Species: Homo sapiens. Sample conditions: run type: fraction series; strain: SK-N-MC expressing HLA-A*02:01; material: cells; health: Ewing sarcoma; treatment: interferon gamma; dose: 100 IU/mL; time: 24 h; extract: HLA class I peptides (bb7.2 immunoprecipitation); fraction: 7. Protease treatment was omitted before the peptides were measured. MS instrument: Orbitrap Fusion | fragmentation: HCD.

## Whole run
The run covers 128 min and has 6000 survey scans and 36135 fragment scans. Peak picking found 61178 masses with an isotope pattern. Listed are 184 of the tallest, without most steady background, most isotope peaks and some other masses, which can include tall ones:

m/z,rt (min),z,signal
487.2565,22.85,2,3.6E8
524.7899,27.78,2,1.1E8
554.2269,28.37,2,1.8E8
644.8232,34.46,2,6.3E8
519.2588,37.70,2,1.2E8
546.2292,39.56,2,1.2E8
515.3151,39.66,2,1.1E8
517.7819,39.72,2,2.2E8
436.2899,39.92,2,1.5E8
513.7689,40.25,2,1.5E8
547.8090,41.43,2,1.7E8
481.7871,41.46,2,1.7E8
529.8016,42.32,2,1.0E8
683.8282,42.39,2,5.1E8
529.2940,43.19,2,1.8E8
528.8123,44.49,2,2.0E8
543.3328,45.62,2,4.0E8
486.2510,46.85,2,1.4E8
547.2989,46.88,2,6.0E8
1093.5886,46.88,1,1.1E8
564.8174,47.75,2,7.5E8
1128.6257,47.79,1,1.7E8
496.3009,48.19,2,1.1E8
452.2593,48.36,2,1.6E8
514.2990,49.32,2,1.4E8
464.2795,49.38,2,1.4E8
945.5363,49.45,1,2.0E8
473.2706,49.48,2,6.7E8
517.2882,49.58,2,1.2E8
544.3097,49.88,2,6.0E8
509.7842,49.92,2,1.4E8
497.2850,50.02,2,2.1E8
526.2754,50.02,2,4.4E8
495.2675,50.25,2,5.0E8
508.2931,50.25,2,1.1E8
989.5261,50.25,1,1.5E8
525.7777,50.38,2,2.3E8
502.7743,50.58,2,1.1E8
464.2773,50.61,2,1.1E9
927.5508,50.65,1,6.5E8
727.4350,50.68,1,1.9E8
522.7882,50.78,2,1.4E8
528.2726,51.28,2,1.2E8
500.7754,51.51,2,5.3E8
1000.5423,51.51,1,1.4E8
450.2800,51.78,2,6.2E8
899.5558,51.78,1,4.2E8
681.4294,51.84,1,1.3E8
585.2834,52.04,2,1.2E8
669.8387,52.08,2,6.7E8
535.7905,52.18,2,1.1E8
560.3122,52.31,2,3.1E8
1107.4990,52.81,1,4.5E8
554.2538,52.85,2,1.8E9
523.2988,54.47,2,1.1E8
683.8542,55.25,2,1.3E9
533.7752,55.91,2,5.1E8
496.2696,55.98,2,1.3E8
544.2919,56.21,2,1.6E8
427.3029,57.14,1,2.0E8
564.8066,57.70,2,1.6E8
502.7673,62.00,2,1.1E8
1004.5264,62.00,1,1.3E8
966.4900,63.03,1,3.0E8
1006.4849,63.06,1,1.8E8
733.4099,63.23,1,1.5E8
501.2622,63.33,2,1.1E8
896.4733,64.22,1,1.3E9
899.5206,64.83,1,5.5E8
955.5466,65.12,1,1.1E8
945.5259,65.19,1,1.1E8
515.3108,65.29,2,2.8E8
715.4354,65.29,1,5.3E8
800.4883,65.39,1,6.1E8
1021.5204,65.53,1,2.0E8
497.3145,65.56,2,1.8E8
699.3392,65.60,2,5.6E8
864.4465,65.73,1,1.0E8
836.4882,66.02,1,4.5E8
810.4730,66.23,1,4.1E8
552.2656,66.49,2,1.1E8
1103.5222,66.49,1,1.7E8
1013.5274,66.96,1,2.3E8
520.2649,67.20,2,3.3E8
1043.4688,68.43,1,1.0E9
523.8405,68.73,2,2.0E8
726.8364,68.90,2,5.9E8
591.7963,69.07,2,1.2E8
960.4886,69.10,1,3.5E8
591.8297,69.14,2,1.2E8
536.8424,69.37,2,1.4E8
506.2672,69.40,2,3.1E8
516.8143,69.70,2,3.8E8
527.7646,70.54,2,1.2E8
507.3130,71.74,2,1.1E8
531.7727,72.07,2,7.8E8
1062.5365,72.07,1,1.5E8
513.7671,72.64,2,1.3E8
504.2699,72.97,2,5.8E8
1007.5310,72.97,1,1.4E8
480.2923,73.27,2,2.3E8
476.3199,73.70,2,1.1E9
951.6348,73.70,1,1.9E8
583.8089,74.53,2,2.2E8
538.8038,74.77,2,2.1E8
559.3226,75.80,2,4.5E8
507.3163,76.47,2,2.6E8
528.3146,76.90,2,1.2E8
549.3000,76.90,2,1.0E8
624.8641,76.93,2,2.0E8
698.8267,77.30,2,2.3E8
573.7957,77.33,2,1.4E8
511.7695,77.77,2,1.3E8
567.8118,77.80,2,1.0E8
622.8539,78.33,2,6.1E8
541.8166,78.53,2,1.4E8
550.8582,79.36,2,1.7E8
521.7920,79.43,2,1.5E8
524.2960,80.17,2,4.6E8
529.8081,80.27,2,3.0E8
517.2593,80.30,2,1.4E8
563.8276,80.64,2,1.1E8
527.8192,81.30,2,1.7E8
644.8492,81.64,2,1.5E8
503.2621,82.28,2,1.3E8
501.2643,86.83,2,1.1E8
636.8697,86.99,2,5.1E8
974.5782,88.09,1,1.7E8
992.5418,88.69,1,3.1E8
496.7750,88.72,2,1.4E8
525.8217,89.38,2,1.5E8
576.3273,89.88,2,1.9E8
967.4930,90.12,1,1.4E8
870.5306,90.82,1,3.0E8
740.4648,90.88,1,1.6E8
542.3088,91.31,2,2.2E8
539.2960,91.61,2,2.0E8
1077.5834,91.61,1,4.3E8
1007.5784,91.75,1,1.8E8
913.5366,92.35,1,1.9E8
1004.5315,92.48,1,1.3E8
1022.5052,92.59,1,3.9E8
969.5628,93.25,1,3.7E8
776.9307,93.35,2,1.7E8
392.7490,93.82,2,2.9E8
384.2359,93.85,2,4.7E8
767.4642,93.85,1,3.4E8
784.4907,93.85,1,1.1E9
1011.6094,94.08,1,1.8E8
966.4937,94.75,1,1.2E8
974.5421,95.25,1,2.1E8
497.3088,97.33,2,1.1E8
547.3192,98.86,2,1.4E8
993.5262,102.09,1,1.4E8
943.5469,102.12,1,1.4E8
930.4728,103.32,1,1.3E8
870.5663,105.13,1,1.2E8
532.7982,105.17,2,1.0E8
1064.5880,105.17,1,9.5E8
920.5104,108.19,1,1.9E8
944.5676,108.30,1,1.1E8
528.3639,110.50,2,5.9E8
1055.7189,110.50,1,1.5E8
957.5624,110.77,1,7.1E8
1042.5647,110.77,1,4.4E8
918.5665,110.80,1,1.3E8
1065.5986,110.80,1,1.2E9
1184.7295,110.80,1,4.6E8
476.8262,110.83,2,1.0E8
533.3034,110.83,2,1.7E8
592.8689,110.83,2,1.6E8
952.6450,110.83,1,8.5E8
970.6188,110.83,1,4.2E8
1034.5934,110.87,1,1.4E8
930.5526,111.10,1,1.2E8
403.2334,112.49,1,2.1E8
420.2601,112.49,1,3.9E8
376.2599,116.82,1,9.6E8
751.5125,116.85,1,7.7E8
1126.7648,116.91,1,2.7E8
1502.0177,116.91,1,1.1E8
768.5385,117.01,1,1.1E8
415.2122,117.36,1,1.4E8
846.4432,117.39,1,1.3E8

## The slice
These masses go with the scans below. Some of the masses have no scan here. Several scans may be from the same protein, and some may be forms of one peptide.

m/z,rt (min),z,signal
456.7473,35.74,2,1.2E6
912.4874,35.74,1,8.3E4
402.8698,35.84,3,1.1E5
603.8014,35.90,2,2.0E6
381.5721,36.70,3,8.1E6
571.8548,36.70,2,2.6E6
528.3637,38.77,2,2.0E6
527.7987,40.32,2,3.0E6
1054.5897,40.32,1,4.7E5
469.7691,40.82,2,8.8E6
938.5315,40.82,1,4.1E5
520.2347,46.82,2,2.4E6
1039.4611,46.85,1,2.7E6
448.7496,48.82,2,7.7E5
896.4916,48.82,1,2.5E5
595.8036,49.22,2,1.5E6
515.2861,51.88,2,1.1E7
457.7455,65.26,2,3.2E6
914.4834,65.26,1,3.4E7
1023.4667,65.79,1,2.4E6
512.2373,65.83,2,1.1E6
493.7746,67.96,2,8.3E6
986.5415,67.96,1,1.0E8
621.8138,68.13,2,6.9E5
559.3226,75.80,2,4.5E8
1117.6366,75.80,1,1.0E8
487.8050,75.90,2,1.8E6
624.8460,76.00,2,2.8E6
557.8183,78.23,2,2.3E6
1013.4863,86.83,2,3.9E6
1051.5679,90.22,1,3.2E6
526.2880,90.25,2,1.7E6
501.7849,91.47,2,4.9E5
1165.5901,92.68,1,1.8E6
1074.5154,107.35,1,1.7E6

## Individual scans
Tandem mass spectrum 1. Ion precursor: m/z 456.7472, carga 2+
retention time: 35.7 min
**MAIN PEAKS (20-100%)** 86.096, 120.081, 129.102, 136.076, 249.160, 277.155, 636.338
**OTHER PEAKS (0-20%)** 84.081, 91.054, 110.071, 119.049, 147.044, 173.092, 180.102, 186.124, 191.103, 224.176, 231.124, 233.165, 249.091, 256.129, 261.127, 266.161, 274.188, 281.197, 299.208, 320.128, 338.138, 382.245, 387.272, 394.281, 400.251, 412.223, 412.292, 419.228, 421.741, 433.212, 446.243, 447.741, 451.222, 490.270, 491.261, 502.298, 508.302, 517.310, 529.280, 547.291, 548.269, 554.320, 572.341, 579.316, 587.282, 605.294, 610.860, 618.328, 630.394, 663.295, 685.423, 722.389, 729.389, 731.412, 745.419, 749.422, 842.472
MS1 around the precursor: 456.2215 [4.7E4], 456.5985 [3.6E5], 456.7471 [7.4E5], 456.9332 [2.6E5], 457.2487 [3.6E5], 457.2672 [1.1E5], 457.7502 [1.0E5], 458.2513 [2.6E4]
Annotation: {"y(2)": 191.10, "y(3)": 338.14, "y(4)": 451.22, "y(5)": 579.32, "y(6)": 636.34, "y(7)": 749.42, "b(2)": 277.16, "b(6)": 722.39, "b(7)²⁺": 412.22, "y(2)-H2O": 173.09, "y(3)-H2O": 320.13, "y(4)-H2O": 433.21, "y(6)-CH4SO": 572.34, "y(6)-H2O": 618.33, "y(7)-CH4SO": 685.42, "y(7)-H2O": 731.41, "a(2)": 249.16, "prec-H2O²⁺": 447.74, "GK internal": 186.12, "M[+15.9949]T internal": 249.09, "IM[+15.9949] internal": 261.13, "LGK internal": 299.21, "LGKI internal": 412.29, "GKIM[+15.9949] internal": 446.24, "KIM[+15.9949]T internal": 490.27, "Imm-K-NH3": 84.08, "Imm-L/I": 86.10, "Imm-Y": 136.08}
Top hit: YLGKIM[+15.9949]TA - 0.99
Protein: Zinc finger and BTB domain-containing protein 1 (ZBTB1, Q9Y2K1)
Looks chimeric with: FLKHPDKDVRL, 3+, precursor 456.60. Ions: y(3) 387.27, y(4) 502.30, y(5) 630.39, y(6) 745.42, y(7) 842.47

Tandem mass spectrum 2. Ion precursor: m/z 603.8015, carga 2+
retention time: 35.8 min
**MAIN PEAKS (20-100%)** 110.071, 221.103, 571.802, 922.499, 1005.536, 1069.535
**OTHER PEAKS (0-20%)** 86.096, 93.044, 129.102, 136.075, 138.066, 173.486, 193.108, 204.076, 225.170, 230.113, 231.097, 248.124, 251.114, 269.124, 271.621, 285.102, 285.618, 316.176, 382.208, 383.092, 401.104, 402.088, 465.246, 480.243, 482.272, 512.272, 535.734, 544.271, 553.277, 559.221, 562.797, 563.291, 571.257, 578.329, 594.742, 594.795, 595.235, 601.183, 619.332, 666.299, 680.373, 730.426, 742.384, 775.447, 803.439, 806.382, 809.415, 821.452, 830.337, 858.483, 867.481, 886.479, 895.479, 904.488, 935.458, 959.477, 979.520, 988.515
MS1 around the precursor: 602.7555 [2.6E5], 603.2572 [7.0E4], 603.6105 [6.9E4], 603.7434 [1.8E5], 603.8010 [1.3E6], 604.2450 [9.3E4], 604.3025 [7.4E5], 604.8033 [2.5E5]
Annotation: {"y(2)": 248.12, "y(5)": 680.37, "y(6)": 809.42, "y(7)": 922.50, "y(8)": 1069.54, "b(2)": 285.10, "b(7)": 959.48, "b(7)²⁺": 480.24, "b(8)²⁺": 544.27, "y(2)-H2O": 230.11, "y(2)-NH3": 231.10, "y(7)-H2O": 904.49, "y(8)-CH4SO": 1005.54, "b(2)-CH4SO": 221.10, "b(5)-CH4SO": 619.33, "b(5)-NH3": 666.30, "b(7)-CH4SO": 895.48, "prec-CH4SO²⁺": 571.80, "prec-H2O²⁺": 594.80, "Imm-L/I": 86.10, "Imm-H": 110.07, "Imm-Y": 136.08}
Top hit: HM[+15.9949]LERLYQT - 0.99
Protein: Zinc finger protein 136 (ZNF136, P52737)

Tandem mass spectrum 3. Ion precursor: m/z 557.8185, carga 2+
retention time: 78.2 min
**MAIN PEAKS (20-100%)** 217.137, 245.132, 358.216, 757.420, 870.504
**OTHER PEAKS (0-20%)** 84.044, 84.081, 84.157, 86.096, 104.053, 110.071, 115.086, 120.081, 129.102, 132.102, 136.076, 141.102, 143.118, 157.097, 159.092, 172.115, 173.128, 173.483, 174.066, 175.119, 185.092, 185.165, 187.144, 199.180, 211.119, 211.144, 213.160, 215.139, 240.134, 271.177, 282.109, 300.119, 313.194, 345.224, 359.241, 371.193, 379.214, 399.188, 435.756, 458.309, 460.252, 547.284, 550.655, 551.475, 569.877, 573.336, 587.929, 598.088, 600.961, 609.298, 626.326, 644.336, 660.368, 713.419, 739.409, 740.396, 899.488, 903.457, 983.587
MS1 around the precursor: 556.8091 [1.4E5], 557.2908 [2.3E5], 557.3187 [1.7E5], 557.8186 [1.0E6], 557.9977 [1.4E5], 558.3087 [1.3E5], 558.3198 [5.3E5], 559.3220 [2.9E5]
Annotation: {"y(1)": 132.10, "y(3)": 359.24, "y(4)": 458.31, "y(5)": 573.34, "y(6)": 660.37, "y(7)": 757.42, "y(7)²⁺": 379.21, "y(8)": 870.50, "y(8)²⁺": 435.76, "y(9)": 983.59, "b(2)": 245.13, "b(3)": 358.22, "y(2)-NH3": 271.18, "y(7)-H2O": 739.41, "y(7)-NH3": 740.40, "a(2)": 217.14, "PS-CO internal": 157.10, "PS internal": 185.09, "LP internal": 211.14, "PSD-H2O internal": 282.11, "PSD internal": 300.12, "PSDV internal": 399.19, "PSDVAR internal": 626.33, "Imm-L/I": 86.10, "Imm-M": 104.05}
Top hit: MLLPSDVARL - 0.99
Protein: Protein NPAT (NPAT, Q14207)

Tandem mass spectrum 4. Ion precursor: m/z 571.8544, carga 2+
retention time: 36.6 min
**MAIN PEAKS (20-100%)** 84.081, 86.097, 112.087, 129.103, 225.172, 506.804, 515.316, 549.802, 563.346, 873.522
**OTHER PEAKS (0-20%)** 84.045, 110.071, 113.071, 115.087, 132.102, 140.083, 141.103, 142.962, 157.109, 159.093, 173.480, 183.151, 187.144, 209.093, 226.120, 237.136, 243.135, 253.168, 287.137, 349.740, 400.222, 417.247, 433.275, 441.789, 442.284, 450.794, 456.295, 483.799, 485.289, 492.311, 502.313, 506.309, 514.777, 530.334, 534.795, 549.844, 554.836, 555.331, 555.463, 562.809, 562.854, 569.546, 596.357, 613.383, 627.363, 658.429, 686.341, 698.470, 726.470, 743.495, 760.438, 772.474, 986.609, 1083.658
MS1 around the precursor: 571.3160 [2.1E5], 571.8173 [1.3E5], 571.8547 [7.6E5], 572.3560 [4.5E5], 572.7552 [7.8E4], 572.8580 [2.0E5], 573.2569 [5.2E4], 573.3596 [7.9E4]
Annotation: {"y(1)": 132.10, "y(3)": 417.25, "y(4)": 530.33, "y(5)": 658.43, "y(6)": 772.47, "y(7)": 873.52, "y(8)": 986.61, "b(4)": 485.29, "b(5)": 613.38, "b(6)": 726.47, "b(7)²⁺": 441.79, "b(8)²⁺": 506.31, "y(2)-H2O": 243.14, "y(3)-NH3": 400.22, "b(2)-NH3": 253.17, "b(5)-NH3": 596.36, "b(7)-NH3²⁺": 433.28, "a(6)": 698.47, "prec-H2O²⁺": 562.85, "prec-NH3²⁺": 563.35, "Imm-E-H2O": 84.05, "Imm-K-NH3": 84.08, "Imm-L/I": 86.10, "Imm-R-NH3": 112.09}
Top hit: RLTNKIREL - 0.99
Protein: Glutathione S-transferase LANCL1 (LANCL1, O43813)

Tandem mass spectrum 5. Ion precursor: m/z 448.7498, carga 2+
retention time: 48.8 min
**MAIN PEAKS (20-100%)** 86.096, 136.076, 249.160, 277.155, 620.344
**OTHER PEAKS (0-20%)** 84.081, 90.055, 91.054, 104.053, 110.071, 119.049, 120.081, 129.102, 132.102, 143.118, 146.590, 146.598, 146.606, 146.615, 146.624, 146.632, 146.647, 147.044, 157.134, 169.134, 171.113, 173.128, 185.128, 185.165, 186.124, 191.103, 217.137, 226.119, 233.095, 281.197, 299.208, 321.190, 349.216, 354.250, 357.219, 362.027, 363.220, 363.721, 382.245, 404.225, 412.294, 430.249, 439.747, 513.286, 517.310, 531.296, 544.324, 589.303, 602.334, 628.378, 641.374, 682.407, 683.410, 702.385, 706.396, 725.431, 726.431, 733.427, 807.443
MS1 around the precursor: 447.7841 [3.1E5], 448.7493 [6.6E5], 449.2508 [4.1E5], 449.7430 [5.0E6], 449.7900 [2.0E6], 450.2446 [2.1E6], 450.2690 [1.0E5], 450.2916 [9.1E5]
Against scan 1, the neutral mass is about 15.99 Da lighter. Shared peaks include scan 1's b(2) and y(2). Moved by the same mass, divided by the ion's charge: that scan's b(6) to 706.40, b(7)²⁺ to 404.23, y(6) to 620.34, y(7) to 733.43.
Annotation: {"y(1)": 90.06, "y(2)": 191.10, "y(6)": 620.34, "y(7)": 733.43, "b(2)": 277.16, "b(6)": 706.40, "b(7)": 807.44, "b(7)²⁺": 404.23, "y(6)-H2O": 602.33, "a(2)": 249.16, "prec-H2O²⁺": 439.75, "LG-CO internal": 143.12, "LG internal": 171.11, "GK internal": 186.12, "MT internal": 233.10, "LGK internal": 299.21, "LGKI internal": 412.29, "GKIM internal": 430.25, "Imm-K-NH3": 84.08, "Imm-L/I": 86.10, "Imm-M": 104.05, "Imm-Y": 136.08}
Top hit: YLGKIMTA - 0.95
Protein: Zinc finger and BTB domain-containing protein 1 (ZBTB1, Q9Y2K1)

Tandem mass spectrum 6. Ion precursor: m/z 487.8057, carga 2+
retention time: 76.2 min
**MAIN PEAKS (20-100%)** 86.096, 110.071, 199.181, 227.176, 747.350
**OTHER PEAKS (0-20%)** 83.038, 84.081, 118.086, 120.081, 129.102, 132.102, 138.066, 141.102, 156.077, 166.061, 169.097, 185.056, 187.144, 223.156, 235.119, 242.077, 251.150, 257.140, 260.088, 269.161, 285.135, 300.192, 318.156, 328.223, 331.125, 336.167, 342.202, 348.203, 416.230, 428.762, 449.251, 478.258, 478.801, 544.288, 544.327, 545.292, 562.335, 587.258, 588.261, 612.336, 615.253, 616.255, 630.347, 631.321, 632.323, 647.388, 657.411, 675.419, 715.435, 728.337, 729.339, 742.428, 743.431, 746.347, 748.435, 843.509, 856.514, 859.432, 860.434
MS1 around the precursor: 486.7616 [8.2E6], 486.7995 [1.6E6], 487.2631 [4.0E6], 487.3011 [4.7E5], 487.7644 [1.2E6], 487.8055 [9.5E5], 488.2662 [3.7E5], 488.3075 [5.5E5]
Annotation: {"y(1)": 132.10, "y(3)": 300.19, "y(6)": 647.39, "y(7)": 748.44, "b(2)": 227.18, "b(3)": 328.22, "b(5)": 562.34, "b(6)": 675.42, "b(8)": 843.51, "b(5)-H2O": 544.33, "b(6)-H2O": 657.41, "a(2)": 199.18, "prec-H2O²⁺": 478.80, "PA-CO internal": 141.10, "PA internal": 169.10, "HI-CO internal": 223.16, "PH internal": 235.12, "HI internal": 251.15, "TPH-H2O internal": 318.16, "TPH internal": 336.17, "PHI internal": 348.20, "LTPH internal": 449.25, "Imm-L/I": 86.10, "Imm-H": 110.07}
Top hit: ILTPHIPAL - 0.99
Protein: Dickkopf-related protein 2 (DKK2, Q9UBU2)

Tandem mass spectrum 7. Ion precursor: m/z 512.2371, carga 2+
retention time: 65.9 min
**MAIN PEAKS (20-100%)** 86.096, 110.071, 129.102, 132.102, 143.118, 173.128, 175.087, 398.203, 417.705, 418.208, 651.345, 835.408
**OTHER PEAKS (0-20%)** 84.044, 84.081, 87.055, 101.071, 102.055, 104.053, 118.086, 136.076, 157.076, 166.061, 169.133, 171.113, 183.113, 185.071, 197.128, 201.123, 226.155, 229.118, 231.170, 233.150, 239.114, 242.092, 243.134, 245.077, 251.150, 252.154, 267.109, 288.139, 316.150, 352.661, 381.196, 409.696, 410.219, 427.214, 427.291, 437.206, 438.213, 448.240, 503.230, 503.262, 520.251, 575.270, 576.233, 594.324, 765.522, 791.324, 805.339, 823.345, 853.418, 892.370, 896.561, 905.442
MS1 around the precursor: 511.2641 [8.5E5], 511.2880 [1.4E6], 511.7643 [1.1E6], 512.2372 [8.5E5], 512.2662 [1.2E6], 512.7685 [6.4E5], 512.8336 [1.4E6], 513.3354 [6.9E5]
Annotation: {"y(1)": 132.10, "y(2)": 233.15, "y(4)": 448.24, "y(7)": 823.35, "b(2)": 201.12, "b(3)": 316.15, "b(5)": 576.23, "b(7)": 791.32, "b(8)": 892.37, "y(7)-H2O": 805.34, "b(2)-H2O": 183.11, "a(2)": 173.13, "prec-H2O²⁺": 503.23, "Imm-E-H2O": 84.04, "Imm-L/I": 86.10, "Imm-Q": 101.07, "Imm-E": 102.06, "Imm-M": 104.05}
Top hit: SLDEMSQTI - 0.98
Protein: RB1-inducible coiled-coil protein 1 (RB1CC1, Q8TDY2)

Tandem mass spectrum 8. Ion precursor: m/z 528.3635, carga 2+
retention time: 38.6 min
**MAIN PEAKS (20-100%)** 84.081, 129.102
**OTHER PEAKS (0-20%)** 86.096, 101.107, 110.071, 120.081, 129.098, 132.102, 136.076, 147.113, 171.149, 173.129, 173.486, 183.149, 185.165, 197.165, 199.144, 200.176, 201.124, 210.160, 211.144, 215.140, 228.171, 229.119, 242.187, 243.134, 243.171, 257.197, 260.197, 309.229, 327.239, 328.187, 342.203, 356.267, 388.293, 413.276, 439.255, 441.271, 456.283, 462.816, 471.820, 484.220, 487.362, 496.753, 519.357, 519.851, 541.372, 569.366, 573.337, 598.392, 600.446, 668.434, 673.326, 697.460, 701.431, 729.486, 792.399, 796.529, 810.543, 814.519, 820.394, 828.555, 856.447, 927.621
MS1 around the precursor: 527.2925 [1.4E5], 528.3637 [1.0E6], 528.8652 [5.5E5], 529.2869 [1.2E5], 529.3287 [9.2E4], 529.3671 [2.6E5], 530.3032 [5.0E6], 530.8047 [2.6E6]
Annotation: {"y(1)": 132.10, "y(2)": 260.20, "y(3)": 388.29, "y(4)": 487.36, "y(5)": 600.45, "y(6)": 729.49, "y(7)": 828.56, "y(8)": 927.62, "b(2)": 228.17, "b(3)": 327.24, "b(4)": 456.28, "b(5)": 569.37, "b(6)": 668.43, "b(7)": 796.53, "b(8)²⁺": 462.82, "y(2)-H2O": 242.19, "y(2)-NH3": 243.17, "y(7)-H2O": 810.54, "b(2)-H2O": 210.16, "b(2)-NH3": 211.14, "b(3)-H2O": 309.23, "b(4)-NH3": 439.26, "a(1)": 101.11, "a(2)": 200.18, "a(5)": 541.37, "prec-H2O²⁺": 519.36, "prec-NH3²⁺": 519.85, "VVE internal": 328.19, "VEI internal": 342.20, "VKK internal": 356.27, "VVEI internal": 441.27, "Imm-K-NH3": 84.08, "Imm-L/I": 86.10}
Top hit: KVVEIVKKL - 0.99
Protein: U4/U6.U5 tri-snRNP-associated protein 1 (SART1, O43290)

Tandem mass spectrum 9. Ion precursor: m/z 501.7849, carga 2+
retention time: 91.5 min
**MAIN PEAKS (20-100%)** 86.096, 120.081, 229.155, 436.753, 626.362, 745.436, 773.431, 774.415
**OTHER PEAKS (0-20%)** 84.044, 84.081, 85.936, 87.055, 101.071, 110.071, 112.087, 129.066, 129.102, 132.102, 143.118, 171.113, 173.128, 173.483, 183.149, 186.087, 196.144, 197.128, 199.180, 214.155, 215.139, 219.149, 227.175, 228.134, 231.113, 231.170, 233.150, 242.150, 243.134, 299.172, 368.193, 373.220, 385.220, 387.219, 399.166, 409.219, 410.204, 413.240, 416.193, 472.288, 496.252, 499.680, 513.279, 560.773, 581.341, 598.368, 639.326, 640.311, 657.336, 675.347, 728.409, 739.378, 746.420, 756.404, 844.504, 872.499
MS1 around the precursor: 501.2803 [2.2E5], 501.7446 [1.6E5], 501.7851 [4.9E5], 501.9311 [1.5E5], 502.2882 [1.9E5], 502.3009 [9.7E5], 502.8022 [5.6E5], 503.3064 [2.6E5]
Annotation: {"y(1)": 132.10, "y(2)": 229.16, "b(2)": 242.15, "b(3)": 299.17, "b(6)": 675.35, "b(7)": 774.42, "b(4)-H2O": 409.22, "b(4)-NH3": 410.20, "b(6)-H2O": 657.34, "b(7)-H2O": 756.40, "a(1)": 101.07, "a(2)": 214.16, "a(7)": 746.42, "IG-CO internal": 143.12, "IG internal": 171.11, "GQ internal": 186.09, "VP internal": 197.13, "Imm-Q-NH3": 84.04, "Imm-L/I": 86.10, "Imm-F": 120.08}
Top hit: QIGQFTVPL - 0.99
Protein: Interferon-induced 35 kDa protein (IFI35, P80217)

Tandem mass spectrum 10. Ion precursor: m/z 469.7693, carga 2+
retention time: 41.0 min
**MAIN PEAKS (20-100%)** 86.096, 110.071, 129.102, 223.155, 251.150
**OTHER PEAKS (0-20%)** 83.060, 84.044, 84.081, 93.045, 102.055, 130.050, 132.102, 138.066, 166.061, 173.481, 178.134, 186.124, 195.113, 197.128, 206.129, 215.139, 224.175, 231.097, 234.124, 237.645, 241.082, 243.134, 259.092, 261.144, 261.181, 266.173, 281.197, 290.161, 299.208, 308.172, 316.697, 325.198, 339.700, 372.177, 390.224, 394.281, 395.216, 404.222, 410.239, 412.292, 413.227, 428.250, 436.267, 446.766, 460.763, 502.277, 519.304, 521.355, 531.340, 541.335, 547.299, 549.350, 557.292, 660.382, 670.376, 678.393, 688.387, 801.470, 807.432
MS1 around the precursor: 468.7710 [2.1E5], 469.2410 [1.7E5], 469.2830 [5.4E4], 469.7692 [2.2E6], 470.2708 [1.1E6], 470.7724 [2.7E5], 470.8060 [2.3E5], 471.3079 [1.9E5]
Annotation: {"y(1)": 132.10, "y(2)": 261.14, "y(6)": 688.39, "y(7)": 801.47, "b(2)": 251.15, "b(3)": 308.17, "b(4)": 436.27, "b(5)": 549.35, "b(6)": 678.39, "b(6)²⁺": 339.70, "b(7)": 807.43, "b(7)²⁺": 404.22, "y(2)-H2O": 243.13, "y(3)-H2O": 372.18, "y(6)-H2O": 670.38, "b(3)-H2O": 290.16, "b(5)-H2O": 531.34, "b(5)-H2O²⁺": 266.17, "b(6)-H2O": 660.38, "b(7)-H2O²⁺": 395.22, "a(2)": 223.16, "a(5)": 521.36, "prec-H2O²⁺": 460.76, "GK internal": 186.12, "EE-CO internal": 231.10, "EE-H2O internal": 241.08, "EE internal": 259.09, "LGK internal": 299.21, "LGKI internal": 412.29, "GKIE internal": 428.25, "Imm-E-H2O": 84.04, "Imm-K-NH3": 84.08, "Imm-L/I": 86.10, "Imm-E": 102.06, "Imm-H": 110.07}
Top hit: HLGKIEEL - 0.99
Protein: Probable ATP-dependent RNA helicase DDX56 (DDX56, Q9NY93)

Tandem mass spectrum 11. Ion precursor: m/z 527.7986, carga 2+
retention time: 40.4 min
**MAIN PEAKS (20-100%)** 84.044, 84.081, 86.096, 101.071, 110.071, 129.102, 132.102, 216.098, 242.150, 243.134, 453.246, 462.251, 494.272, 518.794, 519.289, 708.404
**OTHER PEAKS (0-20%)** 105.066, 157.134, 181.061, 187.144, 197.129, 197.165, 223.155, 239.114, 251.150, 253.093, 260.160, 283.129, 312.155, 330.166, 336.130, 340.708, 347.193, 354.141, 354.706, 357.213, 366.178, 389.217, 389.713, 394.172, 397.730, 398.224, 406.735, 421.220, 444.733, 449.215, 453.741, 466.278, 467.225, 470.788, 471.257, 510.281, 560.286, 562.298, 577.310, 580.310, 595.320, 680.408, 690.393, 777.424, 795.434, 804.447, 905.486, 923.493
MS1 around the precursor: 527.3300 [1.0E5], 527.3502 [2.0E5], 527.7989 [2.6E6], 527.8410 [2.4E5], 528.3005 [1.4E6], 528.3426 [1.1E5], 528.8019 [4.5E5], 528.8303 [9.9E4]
Annotation: {"y(1)": 132.10, "y(2)": 260.16, "y(3)": 347.19, "b(3)": 357.21, "b(4)": 494.27, "b(5)": 595.32, "b(6)": 708.40, "b(6)²⁺": 354.71, "b(7)": 795.43, "b(7)²⁺": 398.22, "b(8)": 923.49, "b(8)²⁺": 462.25, "y(2)-H2O": 242.15, "y(2)-NH3": 243.13, "y(3)-NH3": 330.17, "b(5)-H2O": 577.31, "b(6)-H2O": 690.39, "b(7)-H2O": 777.42, "b(7)-H2O²⁺": 389.22, "b(8)-H2O": 905.49, "b(8)-H2O²⁺": 453.25, "b(8)-NH3²⁺": 453.74, "a(4)": 466.28, "a(6)": 680.41, "prec-H2O²⁺": 518.79, "prec-NH3²⁺": 519.29, "SQ internal": 216.10, "HT internal": 239.11, "DH internal": 253.09, "DHT-H2O internal": 336.13, "DHT internal": 354.14, "LDH internal": 366.18, "LDHT internal": 467.23, "Imm-Q-NH3": 84.04, "Imm-K-NH3": 84.08, "Imm-L/I": 86.10, "Imm-Q": 101.07, "Imm-H": 110.07}
Top hit: KLDHTLSQI - 0.99
Protein: Protein NPAT (NPAT, Q14207)

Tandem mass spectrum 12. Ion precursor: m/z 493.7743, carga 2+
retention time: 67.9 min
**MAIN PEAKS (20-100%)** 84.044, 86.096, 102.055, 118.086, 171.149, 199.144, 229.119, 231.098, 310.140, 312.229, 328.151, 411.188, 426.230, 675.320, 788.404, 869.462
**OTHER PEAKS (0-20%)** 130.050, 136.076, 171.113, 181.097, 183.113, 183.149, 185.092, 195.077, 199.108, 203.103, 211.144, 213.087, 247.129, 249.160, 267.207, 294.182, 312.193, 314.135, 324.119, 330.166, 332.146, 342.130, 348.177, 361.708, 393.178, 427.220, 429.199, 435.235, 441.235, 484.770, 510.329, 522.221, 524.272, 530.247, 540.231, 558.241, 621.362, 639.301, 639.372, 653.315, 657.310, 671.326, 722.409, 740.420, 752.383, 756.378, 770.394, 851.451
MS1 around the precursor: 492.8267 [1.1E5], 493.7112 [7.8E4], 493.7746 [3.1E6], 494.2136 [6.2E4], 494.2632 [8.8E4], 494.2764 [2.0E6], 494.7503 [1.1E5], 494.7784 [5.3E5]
Annotation: {"y(1)": 118.09, "y(2)": 247.13, "y(3)": 348.18, "y(6)": 675.32, "y(7)": 788.40, "b(2)": 199.14, "b(3)": 312.23, "b(5)": 510.33, "b(6)": 639.37, "b(7)": 740.42, "b(8)": 869.46, "y(2)-H2O": 229.12, "y(3)-H2O": 330.17, "y(6)-H2O": 657.31, "y(7)-H2O": 770.39, "b(6)-H2O": 621.36, "b(7)-H2O": 722.41, "b(8)-H2O": 851.45, "a(2)": 171.15, "prec-H2O²⁺": 484.77, "PT-CO internal": 171.11, "PT-H2O internal": 181.10, "LP-CO internal": 183.15, "PT internal": 199.11, "TE-CO internal": 203.10, "LP internal": 211.14, "TE-H2O internal": 213.09, "TE internal": 231.10, "LPT-H2O internal": 294.18, "PTE-H2O internal": 310.14, "LPT internal": 312.19, "TET-H2O internal": 314.14, "PTE internal": 328.15, "TET internal": 332.15, "PTET internal": 429.20, "LPTE internal": 441.24, "PTETE internal": 558.24, "Imm-E-H2O": 84.04, "Imm-L/I": 86.10, "Imm-E": 102.06}
Top hit: VVLPTETEV - 0.99
Protein: Microtubule-associated protein 4 (MAP4, P27816)

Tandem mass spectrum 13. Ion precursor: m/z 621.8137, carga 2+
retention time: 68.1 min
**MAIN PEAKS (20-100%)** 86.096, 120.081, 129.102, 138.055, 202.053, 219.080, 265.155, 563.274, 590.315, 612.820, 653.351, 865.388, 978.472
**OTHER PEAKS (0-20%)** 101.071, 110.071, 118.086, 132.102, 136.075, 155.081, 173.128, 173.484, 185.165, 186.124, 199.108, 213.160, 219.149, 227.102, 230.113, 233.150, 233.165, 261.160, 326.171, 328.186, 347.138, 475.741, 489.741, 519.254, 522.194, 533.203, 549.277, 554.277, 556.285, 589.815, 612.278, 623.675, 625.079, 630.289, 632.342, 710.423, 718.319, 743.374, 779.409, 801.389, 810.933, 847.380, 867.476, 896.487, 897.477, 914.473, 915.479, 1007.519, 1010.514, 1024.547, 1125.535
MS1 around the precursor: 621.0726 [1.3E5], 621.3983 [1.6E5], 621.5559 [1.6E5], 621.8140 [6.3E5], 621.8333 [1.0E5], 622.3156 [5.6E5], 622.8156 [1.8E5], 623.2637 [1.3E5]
Annotation: {"y(1)": 118.09, "y(2)": 265.16, "y(6)": 710.42, "y(8)": 896.49, "y(9)": 1024.55, "b(2)": 219.08, "b(3)": 347.14, "b(5)": 533.20, "b(7)": 718.32, "b(8)": 865.39, "b(9)": 978.47, "b(9)²⁺": 489.74, "b(10)": 1125.54, "b(10)²⁺": 563.27, "y(9)-NH3": 1007.52, "b(2)-CH4SO": 155.08, "b(8)-CH4SO": 801.39, "b(8)-H2O": 847.38, "b(9)-CH4SO": 914.47, "prec-CH4SO²⁺": 589.82, "GK internal": 186.12, "FI-CO internal": 233.17, "FI internal": 261.16, "Imm-L/I": 86.10, "Imm-Q": 101.07, "Imm-F": 120.08}
Top hit: AM[+15.9949]QGEGKFIFV - 0.99
Protein: OTU domain-containing protein 7B (OTUD7B, Q6GQQ9)
Looks chimeric with: VLDPEVTQQTI, 2+, precursor 621.83. Ions: y(1) 132.10, b(2) 213.16, y(2) 233.15, b(3) 328.19, y(5) 590.32, b(6) 653.35, y(8) 915.48, b(9) 1010.51

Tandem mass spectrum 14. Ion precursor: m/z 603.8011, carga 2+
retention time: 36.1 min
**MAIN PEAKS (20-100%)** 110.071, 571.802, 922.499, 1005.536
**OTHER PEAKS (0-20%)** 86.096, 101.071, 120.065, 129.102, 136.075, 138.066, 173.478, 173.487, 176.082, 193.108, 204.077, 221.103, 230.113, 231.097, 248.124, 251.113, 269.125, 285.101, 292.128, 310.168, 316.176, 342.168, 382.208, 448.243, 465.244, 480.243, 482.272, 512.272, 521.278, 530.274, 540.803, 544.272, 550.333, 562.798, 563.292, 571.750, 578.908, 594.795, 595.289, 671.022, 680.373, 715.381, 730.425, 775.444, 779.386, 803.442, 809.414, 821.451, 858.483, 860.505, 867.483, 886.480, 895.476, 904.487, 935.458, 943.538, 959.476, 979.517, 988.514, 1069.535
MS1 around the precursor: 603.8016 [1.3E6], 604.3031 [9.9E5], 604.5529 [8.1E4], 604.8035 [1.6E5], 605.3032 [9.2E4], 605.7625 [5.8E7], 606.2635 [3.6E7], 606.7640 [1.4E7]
The same precursor as scan 2 and at about the same time. The peaks in common include scan 2's b(7), b(7)²⁺, b(8)²⁺, y(2), y(5), y(6), y(7) and y(8).
Annotation: {"y(1)": 120.07, "y(2)": 248.12, "y(5)": 680.37, "y(6)": 809.41, "y(7)": 922.50, "y(8)": 1069.54, "b(2)": 285.10, "b(5)²⁺": 342.17, "b(7)": 959.48, "b(7)²⁺": 480.24, "b(8)²⁺": 544.27, "y(2)-H2O": 230.11, "y(2)-NH3": 231.10, "y(7)-H2O": 904.49, "y(8)-CH4SO": 1005.54, "b(2)-CH4SO": 221.10, "b(6)-NH3": 779.39, "b(7)-CH4SO": 895.48, "prec-CH4SO²⁺": 571.80, "prec-H2O²⁺": 594.80, "prec-NH3²⁺": 595.29, "YQ internal": 292.13, "Imm-L/I": 86.10, "Imm-Q": 101.07, "Imm-H": 110.07, "Imm-Y": 136.08}
Top hit: HM[+15.9949]LERLYQT - 0.99
Protein: Zinc finger protein 136 (ZNF136, P52737)

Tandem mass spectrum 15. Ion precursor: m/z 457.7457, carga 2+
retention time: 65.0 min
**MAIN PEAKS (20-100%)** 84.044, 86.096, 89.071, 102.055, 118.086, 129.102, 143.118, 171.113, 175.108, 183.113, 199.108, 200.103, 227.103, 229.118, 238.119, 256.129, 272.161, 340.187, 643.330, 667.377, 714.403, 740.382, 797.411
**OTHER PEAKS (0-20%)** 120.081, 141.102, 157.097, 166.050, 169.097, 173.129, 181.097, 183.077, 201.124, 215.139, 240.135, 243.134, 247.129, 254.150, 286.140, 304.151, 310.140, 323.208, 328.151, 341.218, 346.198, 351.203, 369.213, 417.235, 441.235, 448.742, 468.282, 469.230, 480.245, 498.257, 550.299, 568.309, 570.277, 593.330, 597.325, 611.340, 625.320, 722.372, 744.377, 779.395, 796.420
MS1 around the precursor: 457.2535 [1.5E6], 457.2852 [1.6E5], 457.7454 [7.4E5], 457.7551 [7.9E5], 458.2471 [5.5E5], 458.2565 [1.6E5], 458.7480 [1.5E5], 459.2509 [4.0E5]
Annotation: {"y(1)": 118.09, "y(2)": 175.11, "y(3)": 304.15, "y(4)": 417.24, "y(6)": 643.33, "y(7)": 744.38, "b(2)": 171.11, "b(3)": 272.16, "b(4)": 369.21, "b(5)": 498.26, "b(6)": 611.34, "b(7)": 740.38, "b(8)": 797.41, "y(2)-H2O": 157.10, "y(3)-H2O": 286.14, "y(6)-H2O": 625.32, "b(3)-H2O": 254.15, "b(4)-H2O": 351.20, "b(5)-H2O": 480.25, "b(6)-H2O": 593.33, "b(7)-H2O": 722.37, "b(8)-H2O": 779.40, "a(2)": 143.12, "a(4)": 341.22, "prec-H2O²⁺": 448.74, "VT-CO internal": 173.13, "TP-H2O internal": 181.10, "VT-H2O internal": 183.11, "TP internal": 199.11, "VT internal": 201.12, "EL-CO internal": 215.14, "PE internal": 227.10, "EL internal": 243.13, "TPE-H2O internal": 310.14, "TPE internal": 328.15, "PEL internal": 340.19, "TPEL internal": 441.24, "PELE internal": 469.23, "Imm-E-H2O": 84.04, "Imm-L/I": 86.10, "Imm-E": 102.06}
Top hit: AVTPELEGV - 0.99
Protein: Polyprenol dehydrogenase (DHRSX, Q8N5I4)

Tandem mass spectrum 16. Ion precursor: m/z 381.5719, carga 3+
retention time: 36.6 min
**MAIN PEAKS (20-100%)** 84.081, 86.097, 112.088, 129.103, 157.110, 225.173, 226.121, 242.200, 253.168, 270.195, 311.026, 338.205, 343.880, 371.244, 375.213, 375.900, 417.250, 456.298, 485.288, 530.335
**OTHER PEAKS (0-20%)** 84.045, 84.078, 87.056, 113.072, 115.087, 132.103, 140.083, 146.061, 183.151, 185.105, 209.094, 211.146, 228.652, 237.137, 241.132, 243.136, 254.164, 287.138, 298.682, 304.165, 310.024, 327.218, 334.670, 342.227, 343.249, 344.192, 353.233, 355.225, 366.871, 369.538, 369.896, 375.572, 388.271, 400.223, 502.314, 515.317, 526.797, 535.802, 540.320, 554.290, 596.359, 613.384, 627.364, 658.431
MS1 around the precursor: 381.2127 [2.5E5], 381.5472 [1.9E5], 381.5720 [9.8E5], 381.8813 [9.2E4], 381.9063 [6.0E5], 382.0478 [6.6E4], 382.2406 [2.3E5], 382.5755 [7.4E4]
Same neutral mass as scan 4, in a different charge state and at about the same time. The peaks in common include that scan's b(4), b(5), y(1), y(3), y(4) and y(5).
Annotation: {"y(1)": 132.10, "y(3)": 417.25, "y(4)": 530.34, "y(5)": 658.43, "b(2)": 270.20, "b(3)": 371.24, "b(4)": 485.29, "b(5)": 613.38, "y(2)-H2O": 243.14, "y(3)-NH3": 400.22, "b(2)-NH3": 253.17, "b(3)-H2O": 353.23, "b(5)-NH3": 596.36, "b(5)-NH3²⁺": 298.68, "b(6)-NH3²⁺": 355.23, "a(2)": 242.20, "a(3)": 343.25, "prec-H2O³⁺": 375.57, "prec-NH3³⁺": 375.90, "Imm-E-H2O": 84.05, "Imm-K-NH3": 84.08, "Imm-L/I": 86.10, "Imm-N": 87.06, "Imm-R-NH3": 112.09}
Top hit: RLTNKIREL - 0.99
Protein: Glutathione S-transferase LANCL1 (LANCL1, O43813)

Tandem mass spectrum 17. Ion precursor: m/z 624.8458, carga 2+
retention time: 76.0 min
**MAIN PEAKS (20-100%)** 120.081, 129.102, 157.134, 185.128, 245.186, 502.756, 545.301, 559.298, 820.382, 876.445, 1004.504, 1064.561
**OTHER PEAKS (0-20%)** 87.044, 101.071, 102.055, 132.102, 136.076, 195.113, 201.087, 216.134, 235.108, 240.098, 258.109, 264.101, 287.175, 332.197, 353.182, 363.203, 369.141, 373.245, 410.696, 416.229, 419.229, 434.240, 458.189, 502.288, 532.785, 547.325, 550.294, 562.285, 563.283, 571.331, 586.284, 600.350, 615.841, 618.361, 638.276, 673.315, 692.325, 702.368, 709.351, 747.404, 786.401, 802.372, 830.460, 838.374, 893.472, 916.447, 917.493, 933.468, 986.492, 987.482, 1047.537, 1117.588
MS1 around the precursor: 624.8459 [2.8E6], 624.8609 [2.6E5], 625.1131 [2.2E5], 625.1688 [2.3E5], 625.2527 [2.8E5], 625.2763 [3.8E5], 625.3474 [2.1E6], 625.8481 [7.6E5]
Annotation: {"y(1)": 132.10, "y(2)": 245.19, "y(3)": 373.25, "y(4)": 502.29, "y(6)": 702.37, "y(7)": 830.46, "y(8)": 917.49, "y(9)": 1064.56, "y(9)²⁺": 532.79, "b(2)": 185.13, "b(3)": 332.20, "b(4)": 419.23, "b(5)": 547.33, "b(6)": 618.36, "b(7)": 747.40, "b(8)": 876.45, "b(9)": 1004.50, "b(9)²⁺": 502.76, "b(10)": 1117.59, "b(10)²⁺": 559.30, "y(9)-NH3": 1047.54, "b(6)-H2O": 600.35, "b(9)-H2O": 986.49, "b(9)-NH3": 987.48, "b(10)-H2O²⁺": 550.29, "a(2)": 157.13, "prec-H2O²⁺": 615.84, "AE internal": 201.09, "SK internal": 216.13, "FS internal": 235.11, "EQ-H2O internal": 240.10, "EQ internal": 258.11, "FSK internal": 363.20, "FSKA internal": 434.24, "AEEQ internal": 458.19, "Imm-Q": 101.07, "Imm-E": 102.06, "Imm-F": 120.08}
Top hit: ALFSKAEEQLL - 0.99
Protein: Microspherule protein 1 (MCRS1, Q96EZ8)

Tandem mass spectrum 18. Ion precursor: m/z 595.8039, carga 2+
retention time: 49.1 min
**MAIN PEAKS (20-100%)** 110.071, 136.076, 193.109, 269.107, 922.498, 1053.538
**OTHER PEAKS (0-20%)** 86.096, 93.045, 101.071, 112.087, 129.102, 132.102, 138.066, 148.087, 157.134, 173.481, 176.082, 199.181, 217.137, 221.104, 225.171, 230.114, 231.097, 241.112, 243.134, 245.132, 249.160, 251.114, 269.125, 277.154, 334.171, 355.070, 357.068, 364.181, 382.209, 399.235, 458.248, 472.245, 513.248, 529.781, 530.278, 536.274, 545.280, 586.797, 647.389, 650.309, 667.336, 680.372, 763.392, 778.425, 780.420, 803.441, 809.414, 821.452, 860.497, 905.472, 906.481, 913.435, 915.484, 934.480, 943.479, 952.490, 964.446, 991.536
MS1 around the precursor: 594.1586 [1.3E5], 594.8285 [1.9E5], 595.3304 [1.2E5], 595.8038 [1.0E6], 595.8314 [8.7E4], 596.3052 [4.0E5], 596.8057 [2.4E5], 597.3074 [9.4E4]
Relative to scan 14, this peptide measures about 15.99 Da lighter. The peaks in common include that scan's y(5), y(6) and y(7). Shifted by that mass, divided by the ion's charge: scan 14's b(2) to 269.11, b(5)²⁺ to 334.17, b(7) to 943.48, b(7)²⁺ to 472.25, b(8)²⁺ to 536.27.
Annotation: {"y(5)": 680.37, "y(6)": 809.41, "y(7)": 922.50, "y(8)": 1053.54, "b(2)": 269.11, "b(5)": 667.34, "b(5)²⁺": 334.17, "b(6)": 780.42, "b(7)": 943.48, "b(7)²⁺": 472.25, "b(8)²⁺": 536.27, "y(2)-H2O": 230.11, "y(2)-NH3": 231.10, "y(7)-NH3": 905.47, "b(3)-H2O": 364.18, "b(5)-NH3": 650.31, "b(6)-NH3": 763.39, "a(2)": 241.11, "a(7)": 915.48, "prec-H2O²⁺": 586.80, "ML-CO internal": 217.14, "LE internal": 243.13, "ML internal": 245.13, "LY-CO internal": 249.16, "LY internal": 277.15, "LER internal": 399.24, "MLER internal": 530.28, "Imm-L/I": 86.10, "Imm-Q": 101.07, "Imm-H": 110.07, "Imm-R-NH3": 112.09, "Imm-Y": 136.08}
Top hit: HMLERLYQT - 0.99
Protein: Zinc finger protein 136 (ZNF136, P52737)

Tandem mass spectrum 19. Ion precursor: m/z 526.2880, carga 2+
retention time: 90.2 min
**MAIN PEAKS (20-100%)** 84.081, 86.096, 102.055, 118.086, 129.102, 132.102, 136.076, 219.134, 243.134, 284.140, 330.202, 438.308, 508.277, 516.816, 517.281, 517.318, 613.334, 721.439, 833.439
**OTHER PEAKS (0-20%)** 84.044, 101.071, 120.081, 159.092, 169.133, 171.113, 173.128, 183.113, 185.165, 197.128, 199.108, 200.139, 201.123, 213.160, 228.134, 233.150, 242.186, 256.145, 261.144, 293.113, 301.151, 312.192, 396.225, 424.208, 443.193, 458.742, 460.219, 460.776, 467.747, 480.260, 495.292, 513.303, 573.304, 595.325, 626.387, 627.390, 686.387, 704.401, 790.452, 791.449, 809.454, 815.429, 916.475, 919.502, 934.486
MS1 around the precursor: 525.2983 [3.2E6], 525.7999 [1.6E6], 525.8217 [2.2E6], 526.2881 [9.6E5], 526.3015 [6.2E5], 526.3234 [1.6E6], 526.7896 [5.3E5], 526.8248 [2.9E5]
Annotation: {"y(1)": 118.09, "y(2)": 219.13, "b(2)": 228.13, "b(6)": 704.40, "b(7)": 833.44, "b(8)": 934.49, "y(2)-H2O": 201.12, "b(4)-H2O": 460.22, "b(5)-H2O": 573.30, "b(6)-H2O": 686.39, "b(7)-H2O": 815.43, "b(8)-H2O": 916.48, "a(1)": 101.07, "a(2)": 200.14, "prec-H2O²⁺": 517.28, "Imm-E-H2O": 84.04, "Imm-L/I": 86.10, "Imm-E": 102.06, "Imm-Y": 136.08}
Top hit: QVYSILETV - 0.98
Protein: Protein MMS22-like (MMS22L, Q6ZRQ5)
Looks chimeric with: KLPVPWPTL, 2+, precursor 525.82. Ions: y(1) 132.10, y(2) 233.15, b(2) 242.19, y(3) 330.20, b(4) 438.31, y(5) 613.33, b(6) 721.44, y(7) 809.45

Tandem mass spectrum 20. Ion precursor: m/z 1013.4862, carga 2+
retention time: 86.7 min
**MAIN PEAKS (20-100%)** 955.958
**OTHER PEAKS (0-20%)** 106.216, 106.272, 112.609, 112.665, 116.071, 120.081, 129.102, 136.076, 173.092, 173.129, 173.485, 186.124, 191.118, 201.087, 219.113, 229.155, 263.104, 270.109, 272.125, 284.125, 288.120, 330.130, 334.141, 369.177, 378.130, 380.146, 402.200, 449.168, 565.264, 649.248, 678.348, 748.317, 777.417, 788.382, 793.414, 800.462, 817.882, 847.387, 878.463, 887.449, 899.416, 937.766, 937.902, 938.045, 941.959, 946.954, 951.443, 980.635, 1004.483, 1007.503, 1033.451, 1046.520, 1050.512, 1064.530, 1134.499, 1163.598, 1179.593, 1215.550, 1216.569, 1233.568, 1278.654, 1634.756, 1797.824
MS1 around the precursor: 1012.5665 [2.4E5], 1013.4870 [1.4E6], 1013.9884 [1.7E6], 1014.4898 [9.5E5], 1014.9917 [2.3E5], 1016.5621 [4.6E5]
Annotation: {"y(1)": 116.07, "y(2)": 229.16, "y(7)": 793.41, "y(11)": 1179.59, "y(12)": 1278.65, "b(2)": 201.09, "b(3)": 272.13, "b(6)": 649.25, "b(7)": 748.32, "b(8)": 847.39, "b(10)": 1033.45, "b(11)": 1134.50, "b(12)": 1233.57, "b(16)": 1634.76, "b(16)²⁺": 817.88, "b(17)": 1797.82, "b(17)²⁺": 899.42, "b(18)²⁺": 955.96, "b(12)-H2O": 1215.55, "b(18)-H2O²⁺": 946.95, "a(2)": 173.09, "prec-H2O²⁺": 1004.48, "GK internal": 186.12, "AF-CO internal": 191.12, "AF internal": 219.11, "FD internal": 263.10, "GET-H2O internal": 270.11, "GET internal": 288.12, "DDV internal": 330.13, "AFD internal": 334.14, "FDD internal": 378.13, "TDY internal": 380.15, "GKTD internal": 402.20, "AFDD internal": 449.17, "Imm-F": 120.08, "Imm-Y": 136.08}
Top hit: AEAFDDVVGETVGKTDYIP - 0.99
Protein: Microtubule-associated protein 4 (MAP4, P27816)

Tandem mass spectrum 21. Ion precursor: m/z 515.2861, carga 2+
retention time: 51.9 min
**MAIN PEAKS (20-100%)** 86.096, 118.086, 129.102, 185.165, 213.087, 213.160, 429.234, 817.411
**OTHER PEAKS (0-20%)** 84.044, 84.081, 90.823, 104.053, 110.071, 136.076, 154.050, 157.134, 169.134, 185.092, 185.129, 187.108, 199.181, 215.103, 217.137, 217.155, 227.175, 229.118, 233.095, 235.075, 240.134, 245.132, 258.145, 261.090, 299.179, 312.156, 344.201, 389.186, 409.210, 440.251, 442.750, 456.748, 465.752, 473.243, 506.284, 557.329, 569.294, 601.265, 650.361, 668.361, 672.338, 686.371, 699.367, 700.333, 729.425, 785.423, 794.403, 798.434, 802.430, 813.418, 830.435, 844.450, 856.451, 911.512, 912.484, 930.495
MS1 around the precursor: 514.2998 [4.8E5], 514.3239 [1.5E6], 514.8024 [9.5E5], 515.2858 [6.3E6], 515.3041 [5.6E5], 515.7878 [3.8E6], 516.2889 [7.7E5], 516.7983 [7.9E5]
Annotation: {"y(1)": 118.09, "y(2)": 217.16, "y(4)": 429.23, "y(5)": 557.33, "y(6)": 686.37, "y(7)": 817.41, "y(7)²⁺": 409.21, "y(8)": 930.50, "y(8)²⁺": 465.75, "b(2)": 213.16, "b(3)": 344.20, "b(4)": 473.24, "b(7)": 813.42, "b(8)": 912.48, "b(8)²⁺": 456.75, "y(6)-H2O": 668.36, "a(2)": 185.17, "a(7)": 785.42, "prec-H2O²⁺": 506.28, "PD-CO internal": 185.09, "DV-CO internal": 187.11, "PD internal": 213.09, "DV internal": 215.10, "LM-CO internal": 217.14, "ME-CO internal": 233.10, "EK-H2O internal": 240.13, "LM internal": 245.13, "EK internal": 258.15, "ME internal": 261.09, "PDV internal": 312.16, "MEK internal": 389.19, "KPDV internal": 440.25, "Imm-E-H2O": 84.04, "Imm-K-NH3": 84.08, "Imm-L/I": 86.10, "Imm-M": 104.05}
Top hit: VLMEKPDVV - 0.99
Protein: Probable ATP-dependent RNA helicase DDX56 (DDX56, Q9NY93)

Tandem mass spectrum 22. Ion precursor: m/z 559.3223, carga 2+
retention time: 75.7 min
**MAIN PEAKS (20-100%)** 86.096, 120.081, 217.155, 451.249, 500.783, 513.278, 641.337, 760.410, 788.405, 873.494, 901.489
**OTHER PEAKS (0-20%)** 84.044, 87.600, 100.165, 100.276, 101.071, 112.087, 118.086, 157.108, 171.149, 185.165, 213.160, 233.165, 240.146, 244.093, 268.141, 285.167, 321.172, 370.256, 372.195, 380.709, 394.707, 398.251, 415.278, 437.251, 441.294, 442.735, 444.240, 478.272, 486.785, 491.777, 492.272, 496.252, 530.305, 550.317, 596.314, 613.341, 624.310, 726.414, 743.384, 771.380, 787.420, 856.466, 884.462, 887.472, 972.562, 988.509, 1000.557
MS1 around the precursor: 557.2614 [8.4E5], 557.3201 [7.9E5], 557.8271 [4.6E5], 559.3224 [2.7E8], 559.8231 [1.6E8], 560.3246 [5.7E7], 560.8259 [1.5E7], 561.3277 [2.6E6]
Annotation: {"y(1)": 118.09, "y(2)": 217.16, "b(2)": 285.17, "b(3)": 398.25, "b(4)": 513.28, "b(5)": 641.34, "b(5)²⁺": 321.17, "b(6)": 788.41, "b(6)²⁺": 394.71, "b(7)": 901.49, "b(7)²⁺": 451.25, "b(8)": 1000.56, "b(8)²⁺": 500.78, "b(2)-NH3": 268.14, "b(4)-NH3": 496.25, "b(5)-NH3": 624.31, "b(6)-NH3": 771.38, "b(7)-NH3": 884.46, "b(7)-NH3²⁺": 442.74, "b(8)-H2O²⁺": 491.78, "b(8)-NH3²⁺": 492.27, "a(3)": 370.26, "a(5)": 613.34, "a(6)": 760.41, "a(7)": 873.49, "a(8)": 972.56, "prec-H2O²⁺": 550.32, "LV-CO internal": 185.17, "LV internal": 213.16, "DQ internal": 244.09, "Imm-Q-NH3": 84.04, "Imm-L/I": 86.10, "Imm-Q": 101.07, "Imm-R-NH3": 112.09, "Imm-F": 120.08}
Top hit: RQIDQFLVV - 0.99
Protein: Metastasis-associated protein MTA2 (MTA2, O94776) (or a close relative)

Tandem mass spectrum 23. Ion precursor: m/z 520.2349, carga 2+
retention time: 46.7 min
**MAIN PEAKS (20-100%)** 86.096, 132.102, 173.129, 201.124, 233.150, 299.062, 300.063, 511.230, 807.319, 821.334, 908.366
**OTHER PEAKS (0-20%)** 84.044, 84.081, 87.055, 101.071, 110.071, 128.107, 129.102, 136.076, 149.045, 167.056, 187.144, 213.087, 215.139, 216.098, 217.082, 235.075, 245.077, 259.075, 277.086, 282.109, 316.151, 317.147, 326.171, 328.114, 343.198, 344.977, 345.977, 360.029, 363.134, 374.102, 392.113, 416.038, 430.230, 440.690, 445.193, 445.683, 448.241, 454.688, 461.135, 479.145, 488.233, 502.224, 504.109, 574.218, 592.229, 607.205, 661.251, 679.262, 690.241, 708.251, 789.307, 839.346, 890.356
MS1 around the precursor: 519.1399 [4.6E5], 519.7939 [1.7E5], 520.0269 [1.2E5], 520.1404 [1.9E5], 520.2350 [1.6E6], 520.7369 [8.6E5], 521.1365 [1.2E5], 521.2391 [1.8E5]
Against scan 7, this peptide measures about 16.00 Da heavier. The peaks in common include that scan's b(2), b(3), y(1), y(2) and y(4). Shifted by that mass: scan 7's b(5) to 592.23, b(7) to 807.32, b(8) to 908.37, y(7) to 839.35.
Annotation: {"y(1)": 132.10, "y(2)": 233.15, "y(4)": 448.24, "y(7)": 839.35, "b(2)": 201.12, "b(3)": 316.15, "b(4)": 445.19, "b(5)": 592.23, "b(6)": 679.26, "b(7)": 807.32, "b(8)": 908.37, "y(2)-H2O": 215.14, "y(3)-H2O": 343.20, "y(4)-H2O": 430.23, "y(7)-H2O": 821.33, "b(5)-H2O": 574.22, "b(6)-H2O": 661.25, "b(7)-H2O": 789.31, "b(8)-H2O": 890.36, "a(2)": 173.13, "prec-CH4SO²⁺": 488.23, "prec-H2O²⁺": 511.23, "SQ internal": 216.10, "DE-CO internal": 217.08, "M[+15.9949]S internal": 235.08, "DE internal": 245.08, "EM[+15.9949]-H2O internal": 259.08, "EM[+15.9949] internal": 277.09, "SQT internal": 317.15, "M[+15.9949]SQ internal": 363.13, "DEM[+15.9949]-H2O internal": 374.10, "DEM[+15.9949] internal": 392.11, "DEM[+15.9949]S internal": 479.15, "Imm-E-H2O": 84.04, "Imm-L/I": 86.10, "Imm-Q": 101.07}
Top hit: SLDEM[+15.9949]SQTI - 0.99
Protein: RB1-inducible coiled-coil protein 1 (RB1CC1, Q8TDY2)

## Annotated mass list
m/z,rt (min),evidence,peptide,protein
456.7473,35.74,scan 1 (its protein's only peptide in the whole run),YLGKIM[+15.9949]TA,ZBTB1 (rests on one peptide)
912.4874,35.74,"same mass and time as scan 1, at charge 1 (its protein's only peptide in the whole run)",YLGKIM[+15.9949]TA,ZBTB1 (rests on one peptide)
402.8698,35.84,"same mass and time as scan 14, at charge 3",HM[+15.9949]LERLYQT,ZNF136
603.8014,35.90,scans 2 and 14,HM[+15.9949]LERLYQT,ZNF136
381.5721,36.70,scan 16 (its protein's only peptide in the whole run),RLTNKIREL,LANCL1 (rests on one peptide)
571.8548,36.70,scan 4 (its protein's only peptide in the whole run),RLTNKIREL,LANCL1 (rests on one peptide)
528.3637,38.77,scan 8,KVVEIVKKL,SART1
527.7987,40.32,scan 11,KLDHTLSQI,NPAT
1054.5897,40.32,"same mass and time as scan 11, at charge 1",KLDHTLSQI,NPAT
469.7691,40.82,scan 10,HLGKIEEL,DDX56
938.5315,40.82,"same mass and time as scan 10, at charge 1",HLGKIEEL,DDX56
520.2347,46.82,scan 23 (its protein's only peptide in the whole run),SLDEM[+15.9949]SQTI,RB1CC1 (rests on one peptide)
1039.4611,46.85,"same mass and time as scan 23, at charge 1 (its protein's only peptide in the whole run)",SLDEM[+15.9949]SQTI,RB1CC1 (rests on one peptide)
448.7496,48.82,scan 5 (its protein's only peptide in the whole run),YLGKIMTA,ZBTB1 (rests on one peptide)
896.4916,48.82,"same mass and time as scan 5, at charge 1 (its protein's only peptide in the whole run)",YLGKIMTA,ZBTB1 (rests on one peptide)
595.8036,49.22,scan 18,HMLERLYQT,ZNF136
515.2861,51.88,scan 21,VLMEKPDVV,DDX56
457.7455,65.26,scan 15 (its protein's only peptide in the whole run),AVTPELEGV,DHRSX (rests on one peptide)
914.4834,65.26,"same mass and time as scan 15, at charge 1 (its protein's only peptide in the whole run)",AVTPELEGV,DHRSX (rests on one peptide)
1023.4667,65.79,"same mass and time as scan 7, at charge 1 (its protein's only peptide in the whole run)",SLDEMSQTI,RB1CC1 (rests on one peptide)
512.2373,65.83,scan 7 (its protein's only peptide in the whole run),SLDEMSQTI,RB1CC1 (rests on one peptide)
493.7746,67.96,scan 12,VVLPTETEV,MAP4
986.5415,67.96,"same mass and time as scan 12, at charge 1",VVLPTETEV,MAP4
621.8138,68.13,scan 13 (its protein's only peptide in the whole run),AM[+15.9949]QGEGKFIFV,OTUD7B (rests on one peptide)
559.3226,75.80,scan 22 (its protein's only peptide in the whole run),RQIDQFLVV,MTA2 (or a close relative) (rests on one peptide)
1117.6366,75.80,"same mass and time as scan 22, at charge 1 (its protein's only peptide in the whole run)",RQIDQFLVV,MTA2 (or a close relative) (rests on one peptide)
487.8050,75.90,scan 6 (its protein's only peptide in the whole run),ILTPHIPAL,DKK2 (rests on one peptide)
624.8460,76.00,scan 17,ALFSKAEEQLL,MCRS1
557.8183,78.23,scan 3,MLLPSDVARL,NPAT
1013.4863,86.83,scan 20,AEAFDDVVGETVGKTDYIP,MAP4
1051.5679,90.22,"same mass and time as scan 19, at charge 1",QVYSILETV,MMS22L
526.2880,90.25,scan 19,QVYSILETV,MMS22L
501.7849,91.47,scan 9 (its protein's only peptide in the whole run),QIGQFTVPL,IFI35 (rests on one peptide)
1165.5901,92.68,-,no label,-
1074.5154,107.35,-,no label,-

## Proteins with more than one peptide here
- Scans 3 and 11: 2 peptides of Protein NPAT (NPAT, Q14207). These scans cover residues 1-10 and 88-96 of its 1427 residues.
- Scans 10 and 21: 2 peptides of Probable ATP-dependent RNA helicase DDX56 (DDX56, Q9NY93). These scans cover residues 130-138 and 396-403 of its 547 residues.
- Scans 12 and 20: 2 peptides of Microtubule-associated protein 4 (MAP4, P27816). These scans cover residues 31-49 and 334-342 of its 1152 residues.